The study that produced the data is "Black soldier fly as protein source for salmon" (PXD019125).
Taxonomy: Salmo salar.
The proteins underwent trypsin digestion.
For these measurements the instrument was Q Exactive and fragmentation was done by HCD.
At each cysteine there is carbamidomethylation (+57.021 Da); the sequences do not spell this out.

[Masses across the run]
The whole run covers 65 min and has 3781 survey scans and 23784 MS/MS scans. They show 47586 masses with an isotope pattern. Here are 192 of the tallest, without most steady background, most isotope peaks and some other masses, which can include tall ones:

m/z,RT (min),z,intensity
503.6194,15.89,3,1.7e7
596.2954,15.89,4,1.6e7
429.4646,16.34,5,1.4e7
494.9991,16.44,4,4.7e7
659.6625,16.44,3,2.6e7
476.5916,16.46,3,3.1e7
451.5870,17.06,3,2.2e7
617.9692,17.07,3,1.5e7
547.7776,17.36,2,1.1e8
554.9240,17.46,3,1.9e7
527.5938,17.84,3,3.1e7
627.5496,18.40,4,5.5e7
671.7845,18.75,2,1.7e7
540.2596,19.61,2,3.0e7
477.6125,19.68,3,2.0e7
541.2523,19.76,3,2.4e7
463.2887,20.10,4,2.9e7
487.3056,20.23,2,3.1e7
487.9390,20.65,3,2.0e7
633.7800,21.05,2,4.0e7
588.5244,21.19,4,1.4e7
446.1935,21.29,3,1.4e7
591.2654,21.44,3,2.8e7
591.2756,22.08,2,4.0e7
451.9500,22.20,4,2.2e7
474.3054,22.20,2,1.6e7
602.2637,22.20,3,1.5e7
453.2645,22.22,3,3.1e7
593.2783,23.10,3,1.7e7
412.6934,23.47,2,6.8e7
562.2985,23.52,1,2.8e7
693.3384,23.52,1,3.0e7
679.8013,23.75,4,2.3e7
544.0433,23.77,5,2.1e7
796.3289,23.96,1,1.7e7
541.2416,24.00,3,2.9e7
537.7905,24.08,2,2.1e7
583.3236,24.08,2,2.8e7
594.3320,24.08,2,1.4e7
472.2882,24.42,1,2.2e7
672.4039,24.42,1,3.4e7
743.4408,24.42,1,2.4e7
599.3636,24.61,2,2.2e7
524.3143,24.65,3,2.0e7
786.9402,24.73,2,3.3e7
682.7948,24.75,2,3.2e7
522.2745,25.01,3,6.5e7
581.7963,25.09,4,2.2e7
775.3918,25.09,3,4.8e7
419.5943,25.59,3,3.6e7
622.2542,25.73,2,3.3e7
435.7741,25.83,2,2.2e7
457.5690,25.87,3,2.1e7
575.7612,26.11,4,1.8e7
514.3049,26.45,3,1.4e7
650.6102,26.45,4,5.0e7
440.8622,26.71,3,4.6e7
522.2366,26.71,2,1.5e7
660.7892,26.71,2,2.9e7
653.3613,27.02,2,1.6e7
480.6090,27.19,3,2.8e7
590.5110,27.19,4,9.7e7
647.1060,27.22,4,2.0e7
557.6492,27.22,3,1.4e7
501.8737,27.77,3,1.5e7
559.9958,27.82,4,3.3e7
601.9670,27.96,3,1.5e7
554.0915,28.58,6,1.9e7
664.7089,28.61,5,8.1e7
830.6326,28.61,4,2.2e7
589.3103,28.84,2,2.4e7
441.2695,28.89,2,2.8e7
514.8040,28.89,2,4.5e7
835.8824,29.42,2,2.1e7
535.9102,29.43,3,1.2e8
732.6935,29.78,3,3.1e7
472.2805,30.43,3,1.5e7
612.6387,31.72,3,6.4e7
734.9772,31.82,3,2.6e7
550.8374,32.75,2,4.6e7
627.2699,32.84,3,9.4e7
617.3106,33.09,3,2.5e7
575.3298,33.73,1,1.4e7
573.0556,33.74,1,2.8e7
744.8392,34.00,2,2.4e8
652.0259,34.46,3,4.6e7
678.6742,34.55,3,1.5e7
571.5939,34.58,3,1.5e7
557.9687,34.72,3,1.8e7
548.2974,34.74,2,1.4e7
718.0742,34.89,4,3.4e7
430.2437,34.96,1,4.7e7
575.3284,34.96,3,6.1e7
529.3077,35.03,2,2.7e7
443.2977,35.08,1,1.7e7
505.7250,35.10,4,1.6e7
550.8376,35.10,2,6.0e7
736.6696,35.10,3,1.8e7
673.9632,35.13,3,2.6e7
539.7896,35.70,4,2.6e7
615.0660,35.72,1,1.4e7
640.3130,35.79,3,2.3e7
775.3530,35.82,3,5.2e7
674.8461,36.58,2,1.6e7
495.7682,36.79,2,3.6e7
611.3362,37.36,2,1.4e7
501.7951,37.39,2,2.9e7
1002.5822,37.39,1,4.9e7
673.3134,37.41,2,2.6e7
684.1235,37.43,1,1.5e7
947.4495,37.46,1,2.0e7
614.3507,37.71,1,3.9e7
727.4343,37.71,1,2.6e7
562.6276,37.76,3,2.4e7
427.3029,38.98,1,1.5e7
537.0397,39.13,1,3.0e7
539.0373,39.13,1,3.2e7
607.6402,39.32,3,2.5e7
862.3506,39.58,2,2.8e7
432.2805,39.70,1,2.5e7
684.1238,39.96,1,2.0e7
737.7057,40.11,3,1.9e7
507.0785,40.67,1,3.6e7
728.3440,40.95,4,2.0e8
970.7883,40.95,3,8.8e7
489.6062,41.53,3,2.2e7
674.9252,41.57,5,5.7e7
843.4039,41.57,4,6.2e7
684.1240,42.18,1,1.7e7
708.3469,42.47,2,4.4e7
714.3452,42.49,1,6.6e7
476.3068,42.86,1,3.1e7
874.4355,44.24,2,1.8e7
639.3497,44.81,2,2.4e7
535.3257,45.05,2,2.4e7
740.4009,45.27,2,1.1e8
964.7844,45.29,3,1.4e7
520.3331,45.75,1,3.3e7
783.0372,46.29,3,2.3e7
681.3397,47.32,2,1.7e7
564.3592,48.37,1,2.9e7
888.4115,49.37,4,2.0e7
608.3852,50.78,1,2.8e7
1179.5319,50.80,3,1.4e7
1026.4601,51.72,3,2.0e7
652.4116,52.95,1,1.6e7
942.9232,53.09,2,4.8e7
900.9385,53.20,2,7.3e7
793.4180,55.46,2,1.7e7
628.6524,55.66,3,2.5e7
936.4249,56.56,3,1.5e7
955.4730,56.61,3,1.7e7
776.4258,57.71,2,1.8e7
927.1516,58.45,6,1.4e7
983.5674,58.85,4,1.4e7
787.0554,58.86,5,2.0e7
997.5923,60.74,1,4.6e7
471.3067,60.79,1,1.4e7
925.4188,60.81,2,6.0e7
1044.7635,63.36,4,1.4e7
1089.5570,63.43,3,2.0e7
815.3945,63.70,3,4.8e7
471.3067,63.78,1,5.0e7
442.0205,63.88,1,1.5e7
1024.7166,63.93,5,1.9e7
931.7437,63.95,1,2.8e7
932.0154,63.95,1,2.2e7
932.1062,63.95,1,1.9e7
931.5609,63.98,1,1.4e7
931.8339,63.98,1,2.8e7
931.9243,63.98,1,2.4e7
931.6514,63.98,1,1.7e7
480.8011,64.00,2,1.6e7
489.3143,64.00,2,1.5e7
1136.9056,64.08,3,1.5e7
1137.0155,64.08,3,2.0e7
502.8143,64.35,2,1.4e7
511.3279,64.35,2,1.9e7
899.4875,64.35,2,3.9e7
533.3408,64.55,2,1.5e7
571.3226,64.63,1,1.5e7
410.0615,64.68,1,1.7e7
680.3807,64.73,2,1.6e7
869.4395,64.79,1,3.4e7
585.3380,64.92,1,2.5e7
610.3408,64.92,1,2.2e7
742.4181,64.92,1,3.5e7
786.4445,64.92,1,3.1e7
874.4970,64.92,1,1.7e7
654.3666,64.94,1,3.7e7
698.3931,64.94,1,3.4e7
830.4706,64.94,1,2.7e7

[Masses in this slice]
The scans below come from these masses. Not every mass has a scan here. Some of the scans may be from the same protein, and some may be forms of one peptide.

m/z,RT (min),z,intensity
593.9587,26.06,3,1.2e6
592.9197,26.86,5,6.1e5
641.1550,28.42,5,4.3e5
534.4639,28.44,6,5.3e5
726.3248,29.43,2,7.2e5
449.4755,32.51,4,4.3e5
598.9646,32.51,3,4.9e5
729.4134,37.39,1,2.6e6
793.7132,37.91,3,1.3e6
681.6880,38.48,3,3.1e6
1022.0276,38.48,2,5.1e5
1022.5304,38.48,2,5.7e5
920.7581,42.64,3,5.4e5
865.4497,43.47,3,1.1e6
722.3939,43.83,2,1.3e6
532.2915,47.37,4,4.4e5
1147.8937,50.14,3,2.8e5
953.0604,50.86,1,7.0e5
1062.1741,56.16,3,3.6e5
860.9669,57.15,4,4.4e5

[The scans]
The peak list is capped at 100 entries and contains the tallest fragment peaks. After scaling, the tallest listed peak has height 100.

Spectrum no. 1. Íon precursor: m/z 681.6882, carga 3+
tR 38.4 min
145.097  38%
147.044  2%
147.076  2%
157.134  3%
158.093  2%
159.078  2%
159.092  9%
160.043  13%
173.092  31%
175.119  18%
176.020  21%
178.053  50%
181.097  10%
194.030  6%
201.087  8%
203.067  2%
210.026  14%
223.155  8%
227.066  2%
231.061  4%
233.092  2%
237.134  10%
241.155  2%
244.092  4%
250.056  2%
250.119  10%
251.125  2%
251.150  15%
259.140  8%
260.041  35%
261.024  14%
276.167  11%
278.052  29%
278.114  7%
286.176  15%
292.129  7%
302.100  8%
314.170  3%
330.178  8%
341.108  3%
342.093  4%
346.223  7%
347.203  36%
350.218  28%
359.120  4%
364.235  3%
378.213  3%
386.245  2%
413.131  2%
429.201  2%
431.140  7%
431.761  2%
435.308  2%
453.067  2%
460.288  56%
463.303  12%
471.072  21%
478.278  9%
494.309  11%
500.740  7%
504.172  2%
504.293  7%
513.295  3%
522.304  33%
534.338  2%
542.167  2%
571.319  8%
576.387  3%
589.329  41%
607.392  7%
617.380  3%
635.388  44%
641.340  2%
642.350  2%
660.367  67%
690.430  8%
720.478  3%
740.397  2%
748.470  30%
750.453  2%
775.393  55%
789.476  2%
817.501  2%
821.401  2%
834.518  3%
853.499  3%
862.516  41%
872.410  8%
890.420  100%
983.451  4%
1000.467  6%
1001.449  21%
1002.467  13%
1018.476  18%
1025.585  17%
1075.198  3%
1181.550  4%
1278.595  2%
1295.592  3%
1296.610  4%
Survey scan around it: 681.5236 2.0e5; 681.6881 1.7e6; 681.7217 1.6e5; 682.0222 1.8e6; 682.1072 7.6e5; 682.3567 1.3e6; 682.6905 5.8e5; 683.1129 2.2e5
Leading candidate: TAIVHLINYQDDAELATR, probability 99%
From: Junction plakoglobin (PLAK, B5X4L1)
Peaks accounted for: 175.119 [y1] | 276.167 [y2] | 347.203 [y3] | 460.288 [y4] | 589.329 [y5] | 660.367 [y6] | 775.393 [y7] | 890.420 [y8] | 1018.476 [y9] | 1181.550 [y10] | 1295.592 [y11] | 173.092 [b2] | 286.176 [b3] | 522.304 [b5] | 635.388 [b6] | 748.470 [b7] | 862.516 [b8] | 431.761 [b8(2+)] | 1025.585 [b9] | 513.295 [b9(2+)] | 158.093 [y1-17] | 259.140 [y2-17] | 330.178 [y3-17] | 571.319 [y5-18] | 872.410 [y8-18] | 1000.467 [y9-18] | 1001.449 [y9-17] | 500.740 [y9-18(2+)] | 821.401 [y14-17(2+)] | 504.293 [b5-18] | 617.380 [b6-18] | 145.097 [a2] | 494.309 [a5] | 607.392 [a6] | 720.478 [a7] | 834.518 [a8] | 201.087 [int. AE] | 203.067 [int. DD-28] | 223.155 [int. HL-28] | 231.061 [int. DD] | 237.134 [int. VH] | 244.092 [int. QD] | 250.119 [int. NY-28] | 251.150 [int. HL] | 278.114 [int. NY] | 292.129 [int. YQ] | 302.100 [int. DDA] | 314.170 [int. AEL] | 350.218 [int. IVH] | 359.120 [int. QDD] | 364.235 [int. HLI] | 429.201 [int. DAEL] | 431.140 [int. DDAE] | 463.303 [int. IVHL] | 478.278 [int. HLIN]

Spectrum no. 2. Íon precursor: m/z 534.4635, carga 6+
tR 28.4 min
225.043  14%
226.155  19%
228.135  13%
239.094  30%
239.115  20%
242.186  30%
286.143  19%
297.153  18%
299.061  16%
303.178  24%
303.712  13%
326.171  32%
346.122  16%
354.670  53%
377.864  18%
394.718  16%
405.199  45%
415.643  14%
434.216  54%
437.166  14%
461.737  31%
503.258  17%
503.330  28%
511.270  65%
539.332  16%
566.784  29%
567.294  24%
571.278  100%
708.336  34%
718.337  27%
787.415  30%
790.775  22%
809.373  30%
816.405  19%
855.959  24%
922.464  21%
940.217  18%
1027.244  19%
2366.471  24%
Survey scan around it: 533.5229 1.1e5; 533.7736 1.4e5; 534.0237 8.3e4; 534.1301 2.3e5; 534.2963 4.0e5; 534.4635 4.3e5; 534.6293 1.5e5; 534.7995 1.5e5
Leading candidate: LKMSEELSGGKLKPKPIDVQVITHHMQR with an M+2 precursor, probability 90%
From: Actin-related protein 3 (LOC106586112, A0A1S3PL98)
Peaks accounted for: 303.178 [y2] | 434.216 [y3] | 571.278 [y4] | 286.143 [y4(2+)] | 708.336 [y5] | 354.670 [y5(2+)] | 809.373 [y6] | 405.199 [y6(2+)] | 922.464 [y7] | 461.737 [y7(2+)] | 511.270 [y8(2+)] | 787.415 [y13(2+)] | 242.186 [b2] | 718.337 [b6] | 566.784 [y9-17(2+)] | 226.155 [int. KP] | 228.135 [int. VQ] | 239.115 [int. TH] | 326.171 [int. PID] | 346.122 [int. SEE]

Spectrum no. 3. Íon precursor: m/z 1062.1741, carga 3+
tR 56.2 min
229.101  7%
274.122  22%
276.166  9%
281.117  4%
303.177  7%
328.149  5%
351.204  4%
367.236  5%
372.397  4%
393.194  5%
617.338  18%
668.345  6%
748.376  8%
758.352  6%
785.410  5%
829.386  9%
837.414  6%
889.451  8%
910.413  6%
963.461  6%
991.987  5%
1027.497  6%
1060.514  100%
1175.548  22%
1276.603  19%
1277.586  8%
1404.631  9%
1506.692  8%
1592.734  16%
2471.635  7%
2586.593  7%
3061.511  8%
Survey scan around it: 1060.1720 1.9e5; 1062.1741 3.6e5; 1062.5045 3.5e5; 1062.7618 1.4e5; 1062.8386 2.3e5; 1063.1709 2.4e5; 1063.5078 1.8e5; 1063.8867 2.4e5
Leading candidate: AAMFPETVMEGTTILSTQTDPSQMTNVQR, probability 90%
From: Junction plakoglobin (PLAK, B5X4L1)
Peaks accounted for: 303.177 [y2] | 617.338 [y5] | 748.376 [y6] | 963.461 [y8] | 1060.514 [y9] | 1175.548 [y10] | 1276.603 [y11] | 1404.631 [y12] | 1592.734 [y14] | 274.122 [b3] | 829.386 [b8-18] | 328.149 [int. PET]

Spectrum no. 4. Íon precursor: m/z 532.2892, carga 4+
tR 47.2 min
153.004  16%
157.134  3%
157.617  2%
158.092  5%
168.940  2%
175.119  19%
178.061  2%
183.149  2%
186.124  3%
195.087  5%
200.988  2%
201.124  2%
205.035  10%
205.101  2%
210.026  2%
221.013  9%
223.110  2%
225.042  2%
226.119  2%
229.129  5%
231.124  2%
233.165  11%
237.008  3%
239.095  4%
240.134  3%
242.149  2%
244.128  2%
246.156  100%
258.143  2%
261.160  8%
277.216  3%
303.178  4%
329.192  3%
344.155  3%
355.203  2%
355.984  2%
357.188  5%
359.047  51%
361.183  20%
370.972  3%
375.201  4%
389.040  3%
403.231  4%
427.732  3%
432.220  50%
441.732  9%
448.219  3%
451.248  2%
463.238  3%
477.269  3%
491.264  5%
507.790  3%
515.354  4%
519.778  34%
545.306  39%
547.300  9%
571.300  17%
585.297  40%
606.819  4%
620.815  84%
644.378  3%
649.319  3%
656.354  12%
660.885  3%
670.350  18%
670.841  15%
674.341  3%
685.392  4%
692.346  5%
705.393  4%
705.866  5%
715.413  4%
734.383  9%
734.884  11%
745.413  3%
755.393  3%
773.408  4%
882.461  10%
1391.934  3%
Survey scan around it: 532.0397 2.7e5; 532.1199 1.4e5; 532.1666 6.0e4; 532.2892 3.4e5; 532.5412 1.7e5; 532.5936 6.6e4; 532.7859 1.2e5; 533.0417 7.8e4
Leading candidate: IFNVDRHVGMAVAGLLADAR with an M+1 precursor, probability 99%
From: Proteasome subunit alpha type (PSA3, B5XGI9)
Peaks accounted for: 175.119 [y1] | 246.156 [y2] | 361.183 [y3] | 432.220 [y4] | 545.306 [y5] | 715.413 [y7] | 261.160 [b2] | 375.201 [b3] | 882.461 [b7] | 441.732 [b7(2+)] | 491.264 [b8(2+)] | 519.778 [b9(2+)] | 585.297 [b10(2+)] | 620.815 [b11(2+)] | 670.350 [b12(2+)] | 705.866 [b13(2+)] | 734.383 [b14(2+)] | 158.092 [y1-17] | 229.129 [y2-17] | 344.155 [y3-17] | 357.188 [b3-18] | 233.165 [a2] | 242.149 [int. AVA] | 734.884 [b14(2+) M+1]

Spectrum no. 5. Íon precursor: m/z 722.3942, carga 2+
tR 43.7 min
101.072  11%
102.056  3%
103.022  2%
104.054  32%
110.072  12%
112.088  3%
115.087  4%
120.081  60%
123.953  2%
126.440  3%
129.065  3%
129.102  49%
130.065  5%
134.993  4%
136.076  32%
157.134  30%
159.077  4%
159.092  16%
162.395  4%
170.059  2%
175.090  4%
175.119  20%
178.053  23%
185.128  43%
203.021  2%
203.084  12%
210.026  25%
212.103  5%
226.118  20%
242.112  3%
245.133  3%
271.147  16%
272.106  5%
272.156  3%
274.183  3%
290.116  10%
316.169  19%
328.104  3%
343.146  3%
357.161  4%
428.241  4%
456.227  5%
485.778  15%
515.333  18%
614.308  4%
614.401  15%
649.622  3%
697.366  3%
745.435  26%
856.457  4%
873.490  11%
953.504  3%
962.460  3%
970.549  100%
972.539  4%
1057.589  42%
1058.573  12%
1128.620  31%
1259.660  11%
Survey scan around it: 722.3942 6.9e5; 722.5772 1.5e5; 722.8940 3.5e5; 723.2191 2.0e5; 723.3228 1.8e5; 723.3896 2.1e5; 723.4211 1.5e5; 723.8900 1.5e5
Leading candidate: ALMASPQMVAAVVR, probability 99%
From: Junction plakoglobin (PLAK, B5X4L1)
Peaks accounted for: 175.119 [y1] | 274.183 [y2] | 515.333 [y5] | 614.401 [y6] | 745.435 [y7] | 873.490 [y8] | 970.549 [y9] | 485.778 [y9(2+)] | 1057.589 [y10] | 1128.620 [y11] | 1259.660 [y12] | 185.128 [b2] | 316.169 [b3] | 456.227 [b5-18] | 157.134 [a2] | 159.077 [int. AS] | 175.090 [int. MA-28] | 203.084 [int. MA] | 226.118 [int. PQ] | 245.133 [int. LM] | 272.106 [int. MAS-18] | 290.116 [int. MAS] | 357.161 [int. PQM] | 101.072 [imm Q] | 104.054 [imm M] | 112.088 [imm R-17]

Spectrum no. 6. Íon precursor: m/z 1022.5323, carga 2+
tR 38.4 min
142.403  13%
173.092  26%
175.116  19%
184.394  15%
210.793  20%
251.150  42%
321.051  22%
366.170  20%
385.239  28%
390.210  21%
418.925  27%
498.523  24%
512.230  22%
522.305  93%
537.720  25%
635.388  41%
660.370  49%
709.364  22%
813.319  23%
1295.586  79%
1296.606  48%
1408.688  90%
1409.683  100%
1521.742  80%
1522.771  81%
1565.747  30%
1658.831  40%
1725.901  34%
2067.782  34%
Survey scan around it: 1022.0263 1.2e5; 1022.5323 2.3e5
Leading candidate: TAIVHLINYQDDAELATR with an M+1 precursor, probability 90%
From: Junction plakoglobin (PLAK, B5X4L1)
Peaks accounted for: 175.116 [y1] | 660.370 [y6] | 1295.586 [y11] | 1408.688 [y12] | 1521.742 [y13] | 1658.831 [y14] | 173.092 [b2] | 385.239 [b4] | 522.305 [b5] | 635.388 [b6] | 1565.747 [b14-18] | 251.150 [int. HL] | 1409.683 [y12 M+1]

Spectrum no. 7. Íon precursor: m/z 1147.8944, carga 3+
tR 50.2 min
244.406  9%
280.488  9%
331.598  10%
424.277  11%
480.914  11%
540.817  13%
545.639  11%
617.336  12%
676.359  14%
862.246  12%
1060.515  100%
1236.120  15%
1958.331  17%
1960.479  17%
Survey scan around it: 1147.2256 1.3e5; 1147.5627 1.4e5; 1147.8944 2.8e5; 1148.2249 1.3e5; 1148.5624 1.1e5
Leading candidate: VRAAMFPETVMEGTTILSTQTDPSQMTNVQR with an M+2 precursor, probability 60%
From: Junction plakoglobin (PLAK, B5X4L1), if the peptide is right
Peaks accounted for: 617.336 [y5] | 1060.515 [y9] | 676.359 [b6]

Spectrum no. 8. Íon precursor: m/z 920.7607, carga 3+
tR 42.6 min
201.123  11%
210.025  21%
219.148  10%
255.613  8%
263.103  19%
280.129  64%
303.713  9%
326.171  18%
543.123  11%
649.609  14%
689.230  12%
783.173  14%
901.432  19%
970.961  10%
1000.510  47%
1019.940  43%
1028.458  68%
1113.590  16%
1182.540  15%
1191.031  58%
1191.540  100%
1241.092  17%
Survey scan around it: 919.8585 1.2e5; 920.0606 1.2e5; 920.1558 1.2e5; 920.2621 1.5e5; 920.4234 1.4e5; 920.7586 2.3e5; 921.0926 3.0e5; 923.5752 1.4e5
Leading candidate: TIETRDGQVINESMNHDDPIDVFN with an M+1 precursor, probability 90%
From: Vimentin A2 (LOC106594165, A0ABM3EGW8)
Peaks accounted for: 280.129 [y2] | 901.432 [b8] | 1000.510 [b9] | 1113.590 [b10] | 970.961 [b17(2+)] | 1028.458 [b18(2+)] | 1191.031 [b21(2+)] | 263.103 [y2-17] | 326.171 [b3-18] | 1019.940 [b18-17(2+)] | 1182.540 [b21-17(2+)] | 1191.540 [b21(2+) M+1]

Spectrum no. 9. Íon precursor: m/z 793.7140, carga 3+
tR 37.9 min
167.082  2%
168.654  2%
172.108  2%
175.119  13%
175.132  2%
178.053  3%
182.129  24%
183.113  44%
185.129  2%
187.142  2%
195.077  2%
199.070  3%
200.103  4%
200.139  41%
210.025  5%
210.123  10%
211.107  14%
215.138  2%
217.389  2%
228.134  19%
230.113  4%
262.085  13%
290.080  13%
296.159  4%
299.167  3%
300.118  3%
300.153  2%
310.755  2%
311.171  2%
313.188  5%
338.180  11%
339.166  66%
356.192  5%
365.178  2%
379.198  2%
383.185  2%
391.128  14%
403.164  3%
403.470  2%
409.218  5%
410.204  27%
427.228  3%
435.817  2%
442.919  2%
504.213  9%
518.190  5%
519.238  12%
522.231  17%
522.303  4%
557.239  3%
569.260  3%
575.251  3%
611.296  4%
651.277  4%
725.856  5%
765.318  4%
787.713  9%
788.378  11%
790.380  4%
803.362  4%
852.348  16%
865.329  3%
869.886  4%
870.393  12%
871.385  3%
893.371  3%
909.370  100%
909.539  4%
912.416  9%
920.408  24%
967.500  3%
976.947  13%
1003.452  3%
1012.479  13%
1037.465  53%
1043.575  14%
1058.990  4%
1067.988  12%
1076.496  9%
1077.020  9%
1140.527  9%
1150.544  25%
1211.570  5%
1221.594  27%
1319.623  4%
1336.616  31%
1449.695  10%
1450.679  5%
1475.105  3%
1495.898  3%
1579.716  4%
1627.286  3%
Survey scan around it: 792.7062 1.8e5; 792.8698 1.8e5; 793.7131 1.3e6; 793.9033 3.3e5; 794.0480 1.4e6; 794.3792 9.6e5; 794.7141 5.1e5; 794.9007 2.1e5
Leading candidate: QVQALTCEIDALKGSNESMER, probability 99%
From: Vimentin A2 (LOC106594165, A0ABM3EGW8)
Peaks accounted for: 175.119 [y1] | 522.231 [y4] | 651.277 [y5] | 765.318 [y6] | 852.348 [y7] | 909.370 [y8] | 1037.465 [y9] | 519.238 [y9(2+)] | 1150.544 [y10] | 1221.594 [y11] | 611.296 [y11(2+)] | 1336.616 [y12] | 1449.695 [y13] | 869.886 [y15(2+)] | 920.408 [y16(2+)] | 976.947 [y17(2+)] | 1012.479 [y18(2+)] | 1076.496 [y19(2+)] | 228.134 [b2] | 356.192 [b3] | 427.228 [b4] | 1003.452 [y18-18(2+)] | 1067.988 [y19-17(2+)] | 210.123 [b2-18] | 211.107 [b2-17] | 338.180 [b3-18] | 339.166 [b3-17] | 409.218 [b4-18] | 410.204 [b4-17] | 522.303 [b5-18] | 912.416 [b8-18] | 1140.527 [b10-18] | 1211.570 [b11-18] | 200.139 [a2] | 787.713 [parent-18(3+)] | 172.108 [int. QA-28] | 185.129 [int. AL] | 187.142 [int. LT-28] | 200.103 [int. QA] | 215.138 [int. LT] | 262.085 [int. TC] | 290.080 [int. CE] | 300.153 [int. IDA] | 313.188 [int. QAL] | 391.128 [int. TCE] | 403.164 [int. CEI] | 504.213 [int. LTCE] | 518.190 [int. CEID]

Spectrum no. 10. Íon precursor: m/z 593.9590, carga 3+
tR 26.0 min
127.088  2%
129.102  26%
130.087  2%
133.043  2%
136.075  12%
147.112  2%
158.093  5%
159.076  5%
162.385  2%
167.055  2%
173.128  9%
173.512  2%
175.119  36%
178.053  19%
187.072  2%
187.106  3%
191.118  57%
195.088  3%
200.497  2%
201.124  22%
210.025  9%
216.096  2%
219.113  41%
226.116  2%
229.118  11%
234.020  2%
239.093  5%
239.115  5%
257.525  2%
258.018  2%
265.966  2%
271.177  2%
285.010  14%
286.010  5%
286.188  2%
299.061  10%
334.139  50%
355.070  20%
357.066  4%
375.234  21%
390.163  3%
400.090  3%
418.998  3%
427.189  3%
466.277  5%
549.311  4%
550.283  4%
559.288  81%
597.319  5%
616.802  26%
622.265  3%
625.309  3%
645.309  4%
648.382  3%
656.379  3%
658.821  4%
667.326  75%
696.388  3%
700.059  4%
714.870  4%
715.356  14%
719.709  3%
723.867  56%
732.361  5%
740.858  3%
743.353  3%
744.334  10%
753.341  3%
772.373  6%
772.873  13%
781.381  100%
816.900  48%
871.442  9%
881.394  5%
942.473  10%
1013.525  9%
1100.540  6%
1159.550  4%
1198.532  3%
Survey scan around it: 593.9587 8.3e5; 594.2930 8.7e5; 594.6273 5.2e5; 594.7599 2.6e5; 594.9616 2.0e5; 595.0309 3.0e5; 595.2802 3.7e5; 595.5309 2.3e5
Leading candidate: FADLTDSAARNNESLR, probability 99%
From: Vimentin A2 (LOC106594165, A0ABM3EGW8)
Peaks accounted for: 175.119 [y1] | 375.234 [y3] | 732.361 [y6] | 559.288 [y10(2+)] | 616.802 [y11(2+)] | 667.326 [y12(2+)] | 723.867 [y13(2+)] | 781.381 [y14(2+)] | 816.900 [y15(2+)] | 219.113 [b2] | 334.139 [b3] | 158.093 [y1-17] | 271.177 [y2-17] | 871.442 [y7-17] | 942.473 [y8-17] | 1100.540 [y10-17] | 550.283 [y10-18(2+)] | 715.356 [y13-17(2+)] | 772.373 [y14-18(2+)] | 772.873 [y14-17(2+)] | 191.118 [a2] | 159.076 [int. SA] | 173.128 [int. SL-28] | 187.072 [int. AD] | 201.124 [int. SL] | 229.118 [int. DL]

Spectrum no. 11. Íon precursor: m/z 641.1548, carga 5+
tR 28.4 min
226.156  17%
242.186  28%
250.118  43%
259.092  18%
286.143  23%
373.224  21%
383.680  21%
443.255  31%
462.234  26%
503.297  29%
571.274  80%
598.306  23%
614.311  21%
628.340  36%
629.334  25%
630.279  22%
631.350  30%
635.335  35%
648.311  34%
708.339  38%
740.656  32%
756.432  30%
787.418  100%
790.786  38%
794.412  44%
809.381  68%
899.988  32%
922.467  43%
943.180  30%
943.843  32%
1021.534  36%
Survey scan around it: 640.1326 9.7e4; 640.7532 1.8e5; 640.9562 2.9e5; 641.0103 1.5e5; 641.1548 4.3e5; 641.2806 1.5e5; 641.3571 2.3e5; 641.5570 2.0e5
Leading candidate: LKMSEELSGGKLKPKPIDVQVITHHMQR with an M+2 precursor, probability 90%
From: Actin-related protein 3 (LOC106586112, A0A1S3PL98)
Peaks accounted for: 571.274 [y4] | 286.143 [y4(2+)] | 708.339 [y5] | 809.381 [y6] | 922.467 [y7] | 1021.534 [y8] | 787.418 [y13(2+)] | 899.988 [y15(2+)] | 943.180 [y25(3+)] | 242.186 [b2] | 373.224 [b3] | 628.340 [b12-18(2+)] | 226.156 [int. KP] | 259.092 [int. EE]

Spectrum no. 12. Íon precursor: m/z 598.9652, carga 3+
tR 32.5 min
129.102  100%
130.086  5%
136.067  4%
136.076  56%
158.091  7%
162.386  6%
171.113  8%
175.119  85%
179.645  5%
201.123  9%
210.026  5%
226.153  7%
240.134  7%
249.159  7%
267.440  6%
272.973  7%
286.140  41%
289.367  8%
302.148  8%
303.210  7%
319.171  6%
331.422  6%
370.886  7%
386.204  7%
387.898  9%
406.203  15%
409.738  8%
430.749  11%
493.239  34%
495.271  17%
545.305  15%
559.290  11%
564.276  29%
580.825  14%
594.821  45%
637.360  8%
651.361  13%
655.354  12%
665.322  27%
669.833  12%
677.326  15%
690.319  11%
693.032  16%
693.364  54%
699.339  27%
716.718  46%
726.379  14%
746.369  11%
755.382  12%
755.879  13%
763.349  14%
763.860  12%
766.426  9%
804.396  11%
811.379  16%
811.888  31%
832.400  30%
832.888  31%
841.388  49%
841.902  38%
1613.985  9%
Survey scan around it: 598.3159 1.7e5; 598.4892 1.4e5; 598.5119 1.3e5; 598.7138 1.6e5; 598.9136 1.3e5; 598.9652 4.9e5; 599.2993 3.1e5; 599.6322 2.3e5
Leading candidate: IGDLYEDEMRELRR, probability 90%
From: Vimentin A2 (LOC106594165, A0ABM3EGW8)
Peaks accounted for: 175.119 [y1] | 430.749 [y6(2+)] | 495.271 [y7(2+)] | 755.382 [y11(2+)] | 171.113 [b2] | 286.140 [b3] | 158.091 [y1-17] | 690.319 [y10-17(2+)] | 746.369 [y11-18(2+)] | 832.400 [y13-18(2+)] | 832.888 [y13-17(2+)] | 136.076 [imm Y] | 755.879 [y11(2+) M+1]

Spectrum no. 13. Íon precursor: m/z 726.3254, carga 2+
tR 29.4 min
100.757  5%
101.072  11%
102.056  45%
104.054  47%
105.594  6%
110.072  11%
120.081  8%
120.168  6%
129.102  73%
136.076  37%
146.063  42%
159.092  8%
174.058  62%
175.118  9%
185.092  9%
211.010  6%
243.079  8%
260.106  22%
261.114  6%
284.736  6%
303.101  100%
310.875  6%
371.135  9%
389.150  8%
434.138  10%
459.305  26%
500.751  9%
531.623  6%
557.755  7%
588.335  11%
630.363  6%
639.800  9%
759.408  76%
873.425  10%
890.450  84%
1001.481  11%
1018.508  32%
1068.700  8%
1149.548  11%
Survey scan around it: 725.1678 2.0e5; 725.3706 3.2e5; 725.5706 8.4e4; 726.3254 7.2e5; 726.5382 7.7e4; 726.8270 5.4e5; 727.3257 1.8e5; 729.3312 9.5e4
Leading candidate: [+42.0106]-MEMQMGNEGRVK, probability 99%
From: Junction plakoglobin (PLAK, B5X4L1)
Peaks accounted for: 459.305 [y4] | 759.408 [y7] | 890.450 [y8] | 1018.508 [y9] | 1149.548 [y10] | 639.800 [y11(2+)] | 174.058 [b1] | 303.101 [b2] | 434.138 [b3] | 129.102 [y1-18] | 873.425 [y8-17] | 1001.481 [y9-17] | 500.751 [y9-18(2+)] | 146.063 [a1] | 260.106 [int. MQ] | 371.135 [int. EMQ-18] | 389.150 [int. EMQ] | 101.072 [imm Q] | 102.056 [imm E] | 104.054 [imm M]

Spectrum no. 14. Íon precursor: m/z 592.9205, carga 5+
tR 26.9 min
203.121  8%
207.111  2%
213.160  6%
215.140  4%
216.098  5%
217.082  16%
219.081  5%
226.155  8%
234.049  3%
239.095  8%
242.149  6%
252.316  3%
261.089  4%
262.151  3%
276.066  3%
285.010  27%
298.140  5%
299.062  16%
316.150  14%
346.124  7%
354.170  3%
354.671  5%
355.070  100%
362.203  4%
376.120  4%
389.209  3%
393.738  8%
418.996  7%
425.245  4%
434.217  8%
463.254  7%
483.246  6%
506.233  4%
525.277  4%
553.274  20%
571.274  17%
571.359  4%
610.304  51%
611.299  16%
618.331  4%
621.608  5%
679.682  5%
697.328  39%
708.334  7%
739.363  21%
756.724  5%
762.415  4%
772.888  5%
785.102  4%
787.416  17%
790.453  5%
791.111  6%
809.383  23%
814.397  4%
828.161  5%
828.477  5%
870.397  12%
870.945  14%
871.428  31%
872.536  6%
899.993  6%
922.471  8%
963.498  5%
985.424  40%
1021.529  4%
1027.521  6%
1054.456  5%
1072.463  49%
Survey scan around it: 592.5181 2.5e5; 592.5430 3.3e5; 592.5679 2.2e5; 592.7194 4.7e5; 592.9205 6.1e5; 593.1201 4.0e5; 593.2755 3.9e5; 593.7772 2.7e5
Leading candidate: MSEELSGGKLKPKPIDVQVITHHMQR with an M+2 precursor, probability 90%
From: Actin-related protein 3 (LOC106586112, A0A1S3PL98)
Peaks accounted for: 434.217 [y3] | 571.274 [y4] | 708.334 [y5] | 354.671 [y5(2+)] | 809.383 [y6] | 922.471 [y7] | 1021.529 [y8] | 787.416 [y13(2+)] | 525.277 [y13(3+)] | 899.993 [y15(2+)] | 790.453 [y21(3+)] | 219.081 [b2]

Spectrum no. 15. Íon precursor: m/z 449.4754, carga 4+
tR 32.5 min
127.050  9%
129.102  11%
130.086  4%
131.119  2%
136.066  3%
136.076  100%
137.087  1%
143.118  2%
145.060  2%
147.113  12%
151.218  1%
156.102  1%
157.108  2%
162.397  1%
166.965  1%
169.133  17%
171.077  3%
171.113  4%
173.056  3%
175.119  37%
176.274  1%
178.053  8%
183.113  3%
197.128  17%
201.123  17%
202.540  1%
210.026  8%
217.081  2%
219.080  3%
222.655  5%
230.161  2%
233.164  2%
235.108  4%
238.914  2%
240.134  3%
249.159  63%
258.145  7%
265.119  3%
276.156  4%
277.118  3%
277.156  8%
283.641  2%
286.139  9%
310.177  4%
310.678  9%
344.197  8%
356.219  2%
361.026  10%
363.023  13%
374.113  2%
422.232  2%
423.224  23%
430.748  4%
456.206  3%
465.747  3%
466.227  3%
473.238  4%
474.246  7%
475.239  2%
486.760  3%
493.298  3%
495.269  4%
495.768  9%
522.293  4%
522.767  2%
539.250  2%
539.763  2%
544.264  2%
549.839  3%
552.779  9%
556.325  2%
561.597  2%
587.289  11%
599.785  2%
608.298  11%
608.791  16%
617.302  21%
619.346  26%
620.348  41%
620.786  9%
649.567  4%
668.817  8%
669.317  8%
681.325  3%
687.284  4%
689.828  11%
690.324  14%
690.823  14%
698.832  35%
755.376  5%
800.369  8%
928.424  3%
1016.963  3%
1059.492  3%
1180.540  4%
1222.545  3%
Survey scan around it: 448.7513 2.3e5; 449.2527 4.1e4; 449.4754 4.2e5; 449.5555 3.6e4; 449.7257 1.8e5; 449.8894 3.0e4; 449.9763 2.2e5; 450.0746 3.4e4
Same neutral mass as scan 12, in a different charge state and at about the same time. The peaks in common include scan 12's b2, b3, y1, y6(2+), y7(2+) and y11(2+).
Leading candidate: IGDLYEDEMRELRR, probability 99%
From: Vimentin A2 (LOC106594165, A0ABM3EGW8)
Peaks accounted for: 175.119 [y1] | 222.655 [y3(2+)] | 430.748 [y6(2+)] | 495.269 [y7(2+)] | 552.779 [y8(2+)] | 617.302 [y9(2+)] | 698.832 [y10(2+)] | 466.227 [y10(3+)] | 755.376 [y11(2+)] | 171.113 [b2] | 286.139 [b3] | 1222.545 [b10] | 157.108 [y1-18] | 556.325 [y4-17] | 356.219 [y5-18(2+)] | 422.232 [y6-17(2+)] | 486.760 [y7-17(2+)] | 544.264 [y8-17(2+)] | 608.298 [y9-18(2+)] | 608.791 [y9-17(2+)] | 689.828 [y10-18(2+)] | 690.324 [y10-17(2+)] | 143.118 [a2] | 258.145 [a3] | 136.076 [imm Y] | 690.823 [y10-17(2+) M+1]
Likely also present: YIPVFEK/2 at m/z 448.25, with 147.113 [y1] | 276.156 [y2] | 277.156 [b2] | 423.224 [y3] | 522.293 [y4] | 619.346 [y5] | 620.348 [b5]

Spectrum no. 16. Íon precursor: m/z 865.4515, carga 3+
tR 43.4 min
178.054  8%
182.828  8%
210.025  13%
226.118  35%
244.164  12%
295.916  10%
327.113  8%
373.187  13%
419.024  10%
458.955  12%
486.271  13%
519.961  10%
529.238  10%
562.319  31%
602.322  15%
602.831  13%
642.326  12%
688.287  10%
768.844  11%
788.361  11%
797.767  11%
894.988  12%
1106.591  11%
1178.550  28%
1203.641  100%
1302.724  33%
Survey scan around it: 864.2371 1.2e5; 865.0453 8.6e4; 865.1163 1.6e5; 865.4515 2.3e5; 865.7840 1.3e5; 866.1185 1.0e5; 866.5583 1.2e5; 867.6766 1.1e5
Leading candidate: LGYAGNTEPQFIVPSCIAIKESAK with an M+1 precursor, probability 45%; or IGYAGNTEPQFIVPSCIAIKESAK with an M+1 precursor, probability 10%
The I/L forms fit the peaks equally well.
From: Actin-related protein 3 (LOC106586112, A0A1S3PL98), if the peptide is right
Fragments explained for the leading candidate: 562.319 [y5] | 1106.591 [y10] | 1203.641 [y11] | 602.322 [y11(2+)] | 1302.724 [y12] | 1178.550 [b11] | 788.361 [b8-18] | 226.118 [int. PQ] | 373.187 [int. PQF] | 486.271 [int. PQFI] | 642.326 [int. PSCIAI]

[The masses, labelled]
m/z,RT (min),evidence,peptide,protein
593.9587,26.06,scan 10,FADLTDSAARNNESLR,Vimentin A2 (A0ABM3EGW8)
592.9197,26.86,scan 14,MSEELSGGKLKPKPIDVQVITHHMQR with an M+2 precursor,Actin-related protein 3 (A0A1S3PL98)
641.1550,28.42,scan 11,LKMSEELSGGKLKPKPIDVQVITHHMQR with an M+2 precursor,Actin-related protein 3 (A0A1S3PL98)
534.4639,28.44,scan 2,LKMSEELSGGKLKPKPIDVQVITHHMQR with an M+2 precursor,Actin-related protein 3 (A0A1S3PL98)
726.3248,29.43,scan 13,[+42.0106]-MEMQMGNEGRVK,PLAK
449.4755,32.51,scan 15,IGDLYEDEMRELRR,Vimentin A2 (A0ABM3EGW8)
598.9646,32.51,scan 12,IGDLYEDEMRELRR,Vimentin A2 (A0ABM3EGW8)
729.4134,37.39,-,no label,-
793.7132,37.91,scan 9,QVQALTCEIDALKGSNESMER,Vimentin A2 (A0ABM3EGW8)
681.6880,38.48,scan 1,TAIVHLINYQDDAELATR,PLAK
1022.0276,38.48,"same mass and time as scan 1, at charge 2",TAIVHLINYQDDAELATR,PLAK
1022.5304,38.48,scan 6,TAIVHLINYQDDAELATR with an M+1 precursor,PLAK
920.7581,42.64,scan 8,TIETRDGQVINESMNHDDPIDVFN with an M+1 precursor,Vimentin A2 (A0ABM3EGW8)
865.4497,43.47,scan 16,LGYAGNTEPQFIVPSCIAIKESAK with an M+1 precursor (only a guess),"Actin-related protein 3 (A0A1S3PL98), if the peptide is right"
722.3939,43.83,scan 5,ALMASPQMVAAVVR,PLAK
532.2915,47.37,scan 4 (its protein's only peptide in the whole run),IFNVDRHVGMAVAGLLADAR with an M+1 precursor,PSA3 (rests on one peptide)
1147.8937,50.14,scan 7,VRAAMFPETVMEGTTILSTQTDPSQMTNVQR with an M+2 precursor (uncertain),"PLAK, if the peptide is right"
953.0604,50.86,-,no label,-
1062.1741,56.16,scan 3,AAMFPETVMEGTTILSTQTDPSQMTNVQR,PLAK
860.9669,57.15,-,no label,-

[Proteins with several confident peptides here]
- Scans 1, 3, 5, 6 and 13: 4 peptides of Junction plakoglobin (PLAK, B5X4L1). These scans cover residues 1-12, 77-105, 115-132 and 168-181 of its 734 residues. Scan 7 may belong here too.
- Scans 2, 11 and 14: 2 peptides of Actin-related protein 3 (LOC106586112, A0A1S3PL98). These scans cover residues 343-370 of its 414 residues. Scan 16 may belong here too.
- Scans 8, 9, 10, 12 and 15: 4 peptides of Vimentin A2 (LOC106594165, A0ABM3EGW8). These scans cover residues 141-154, 291-306, 318-338 and 442-465 of its 465 residues.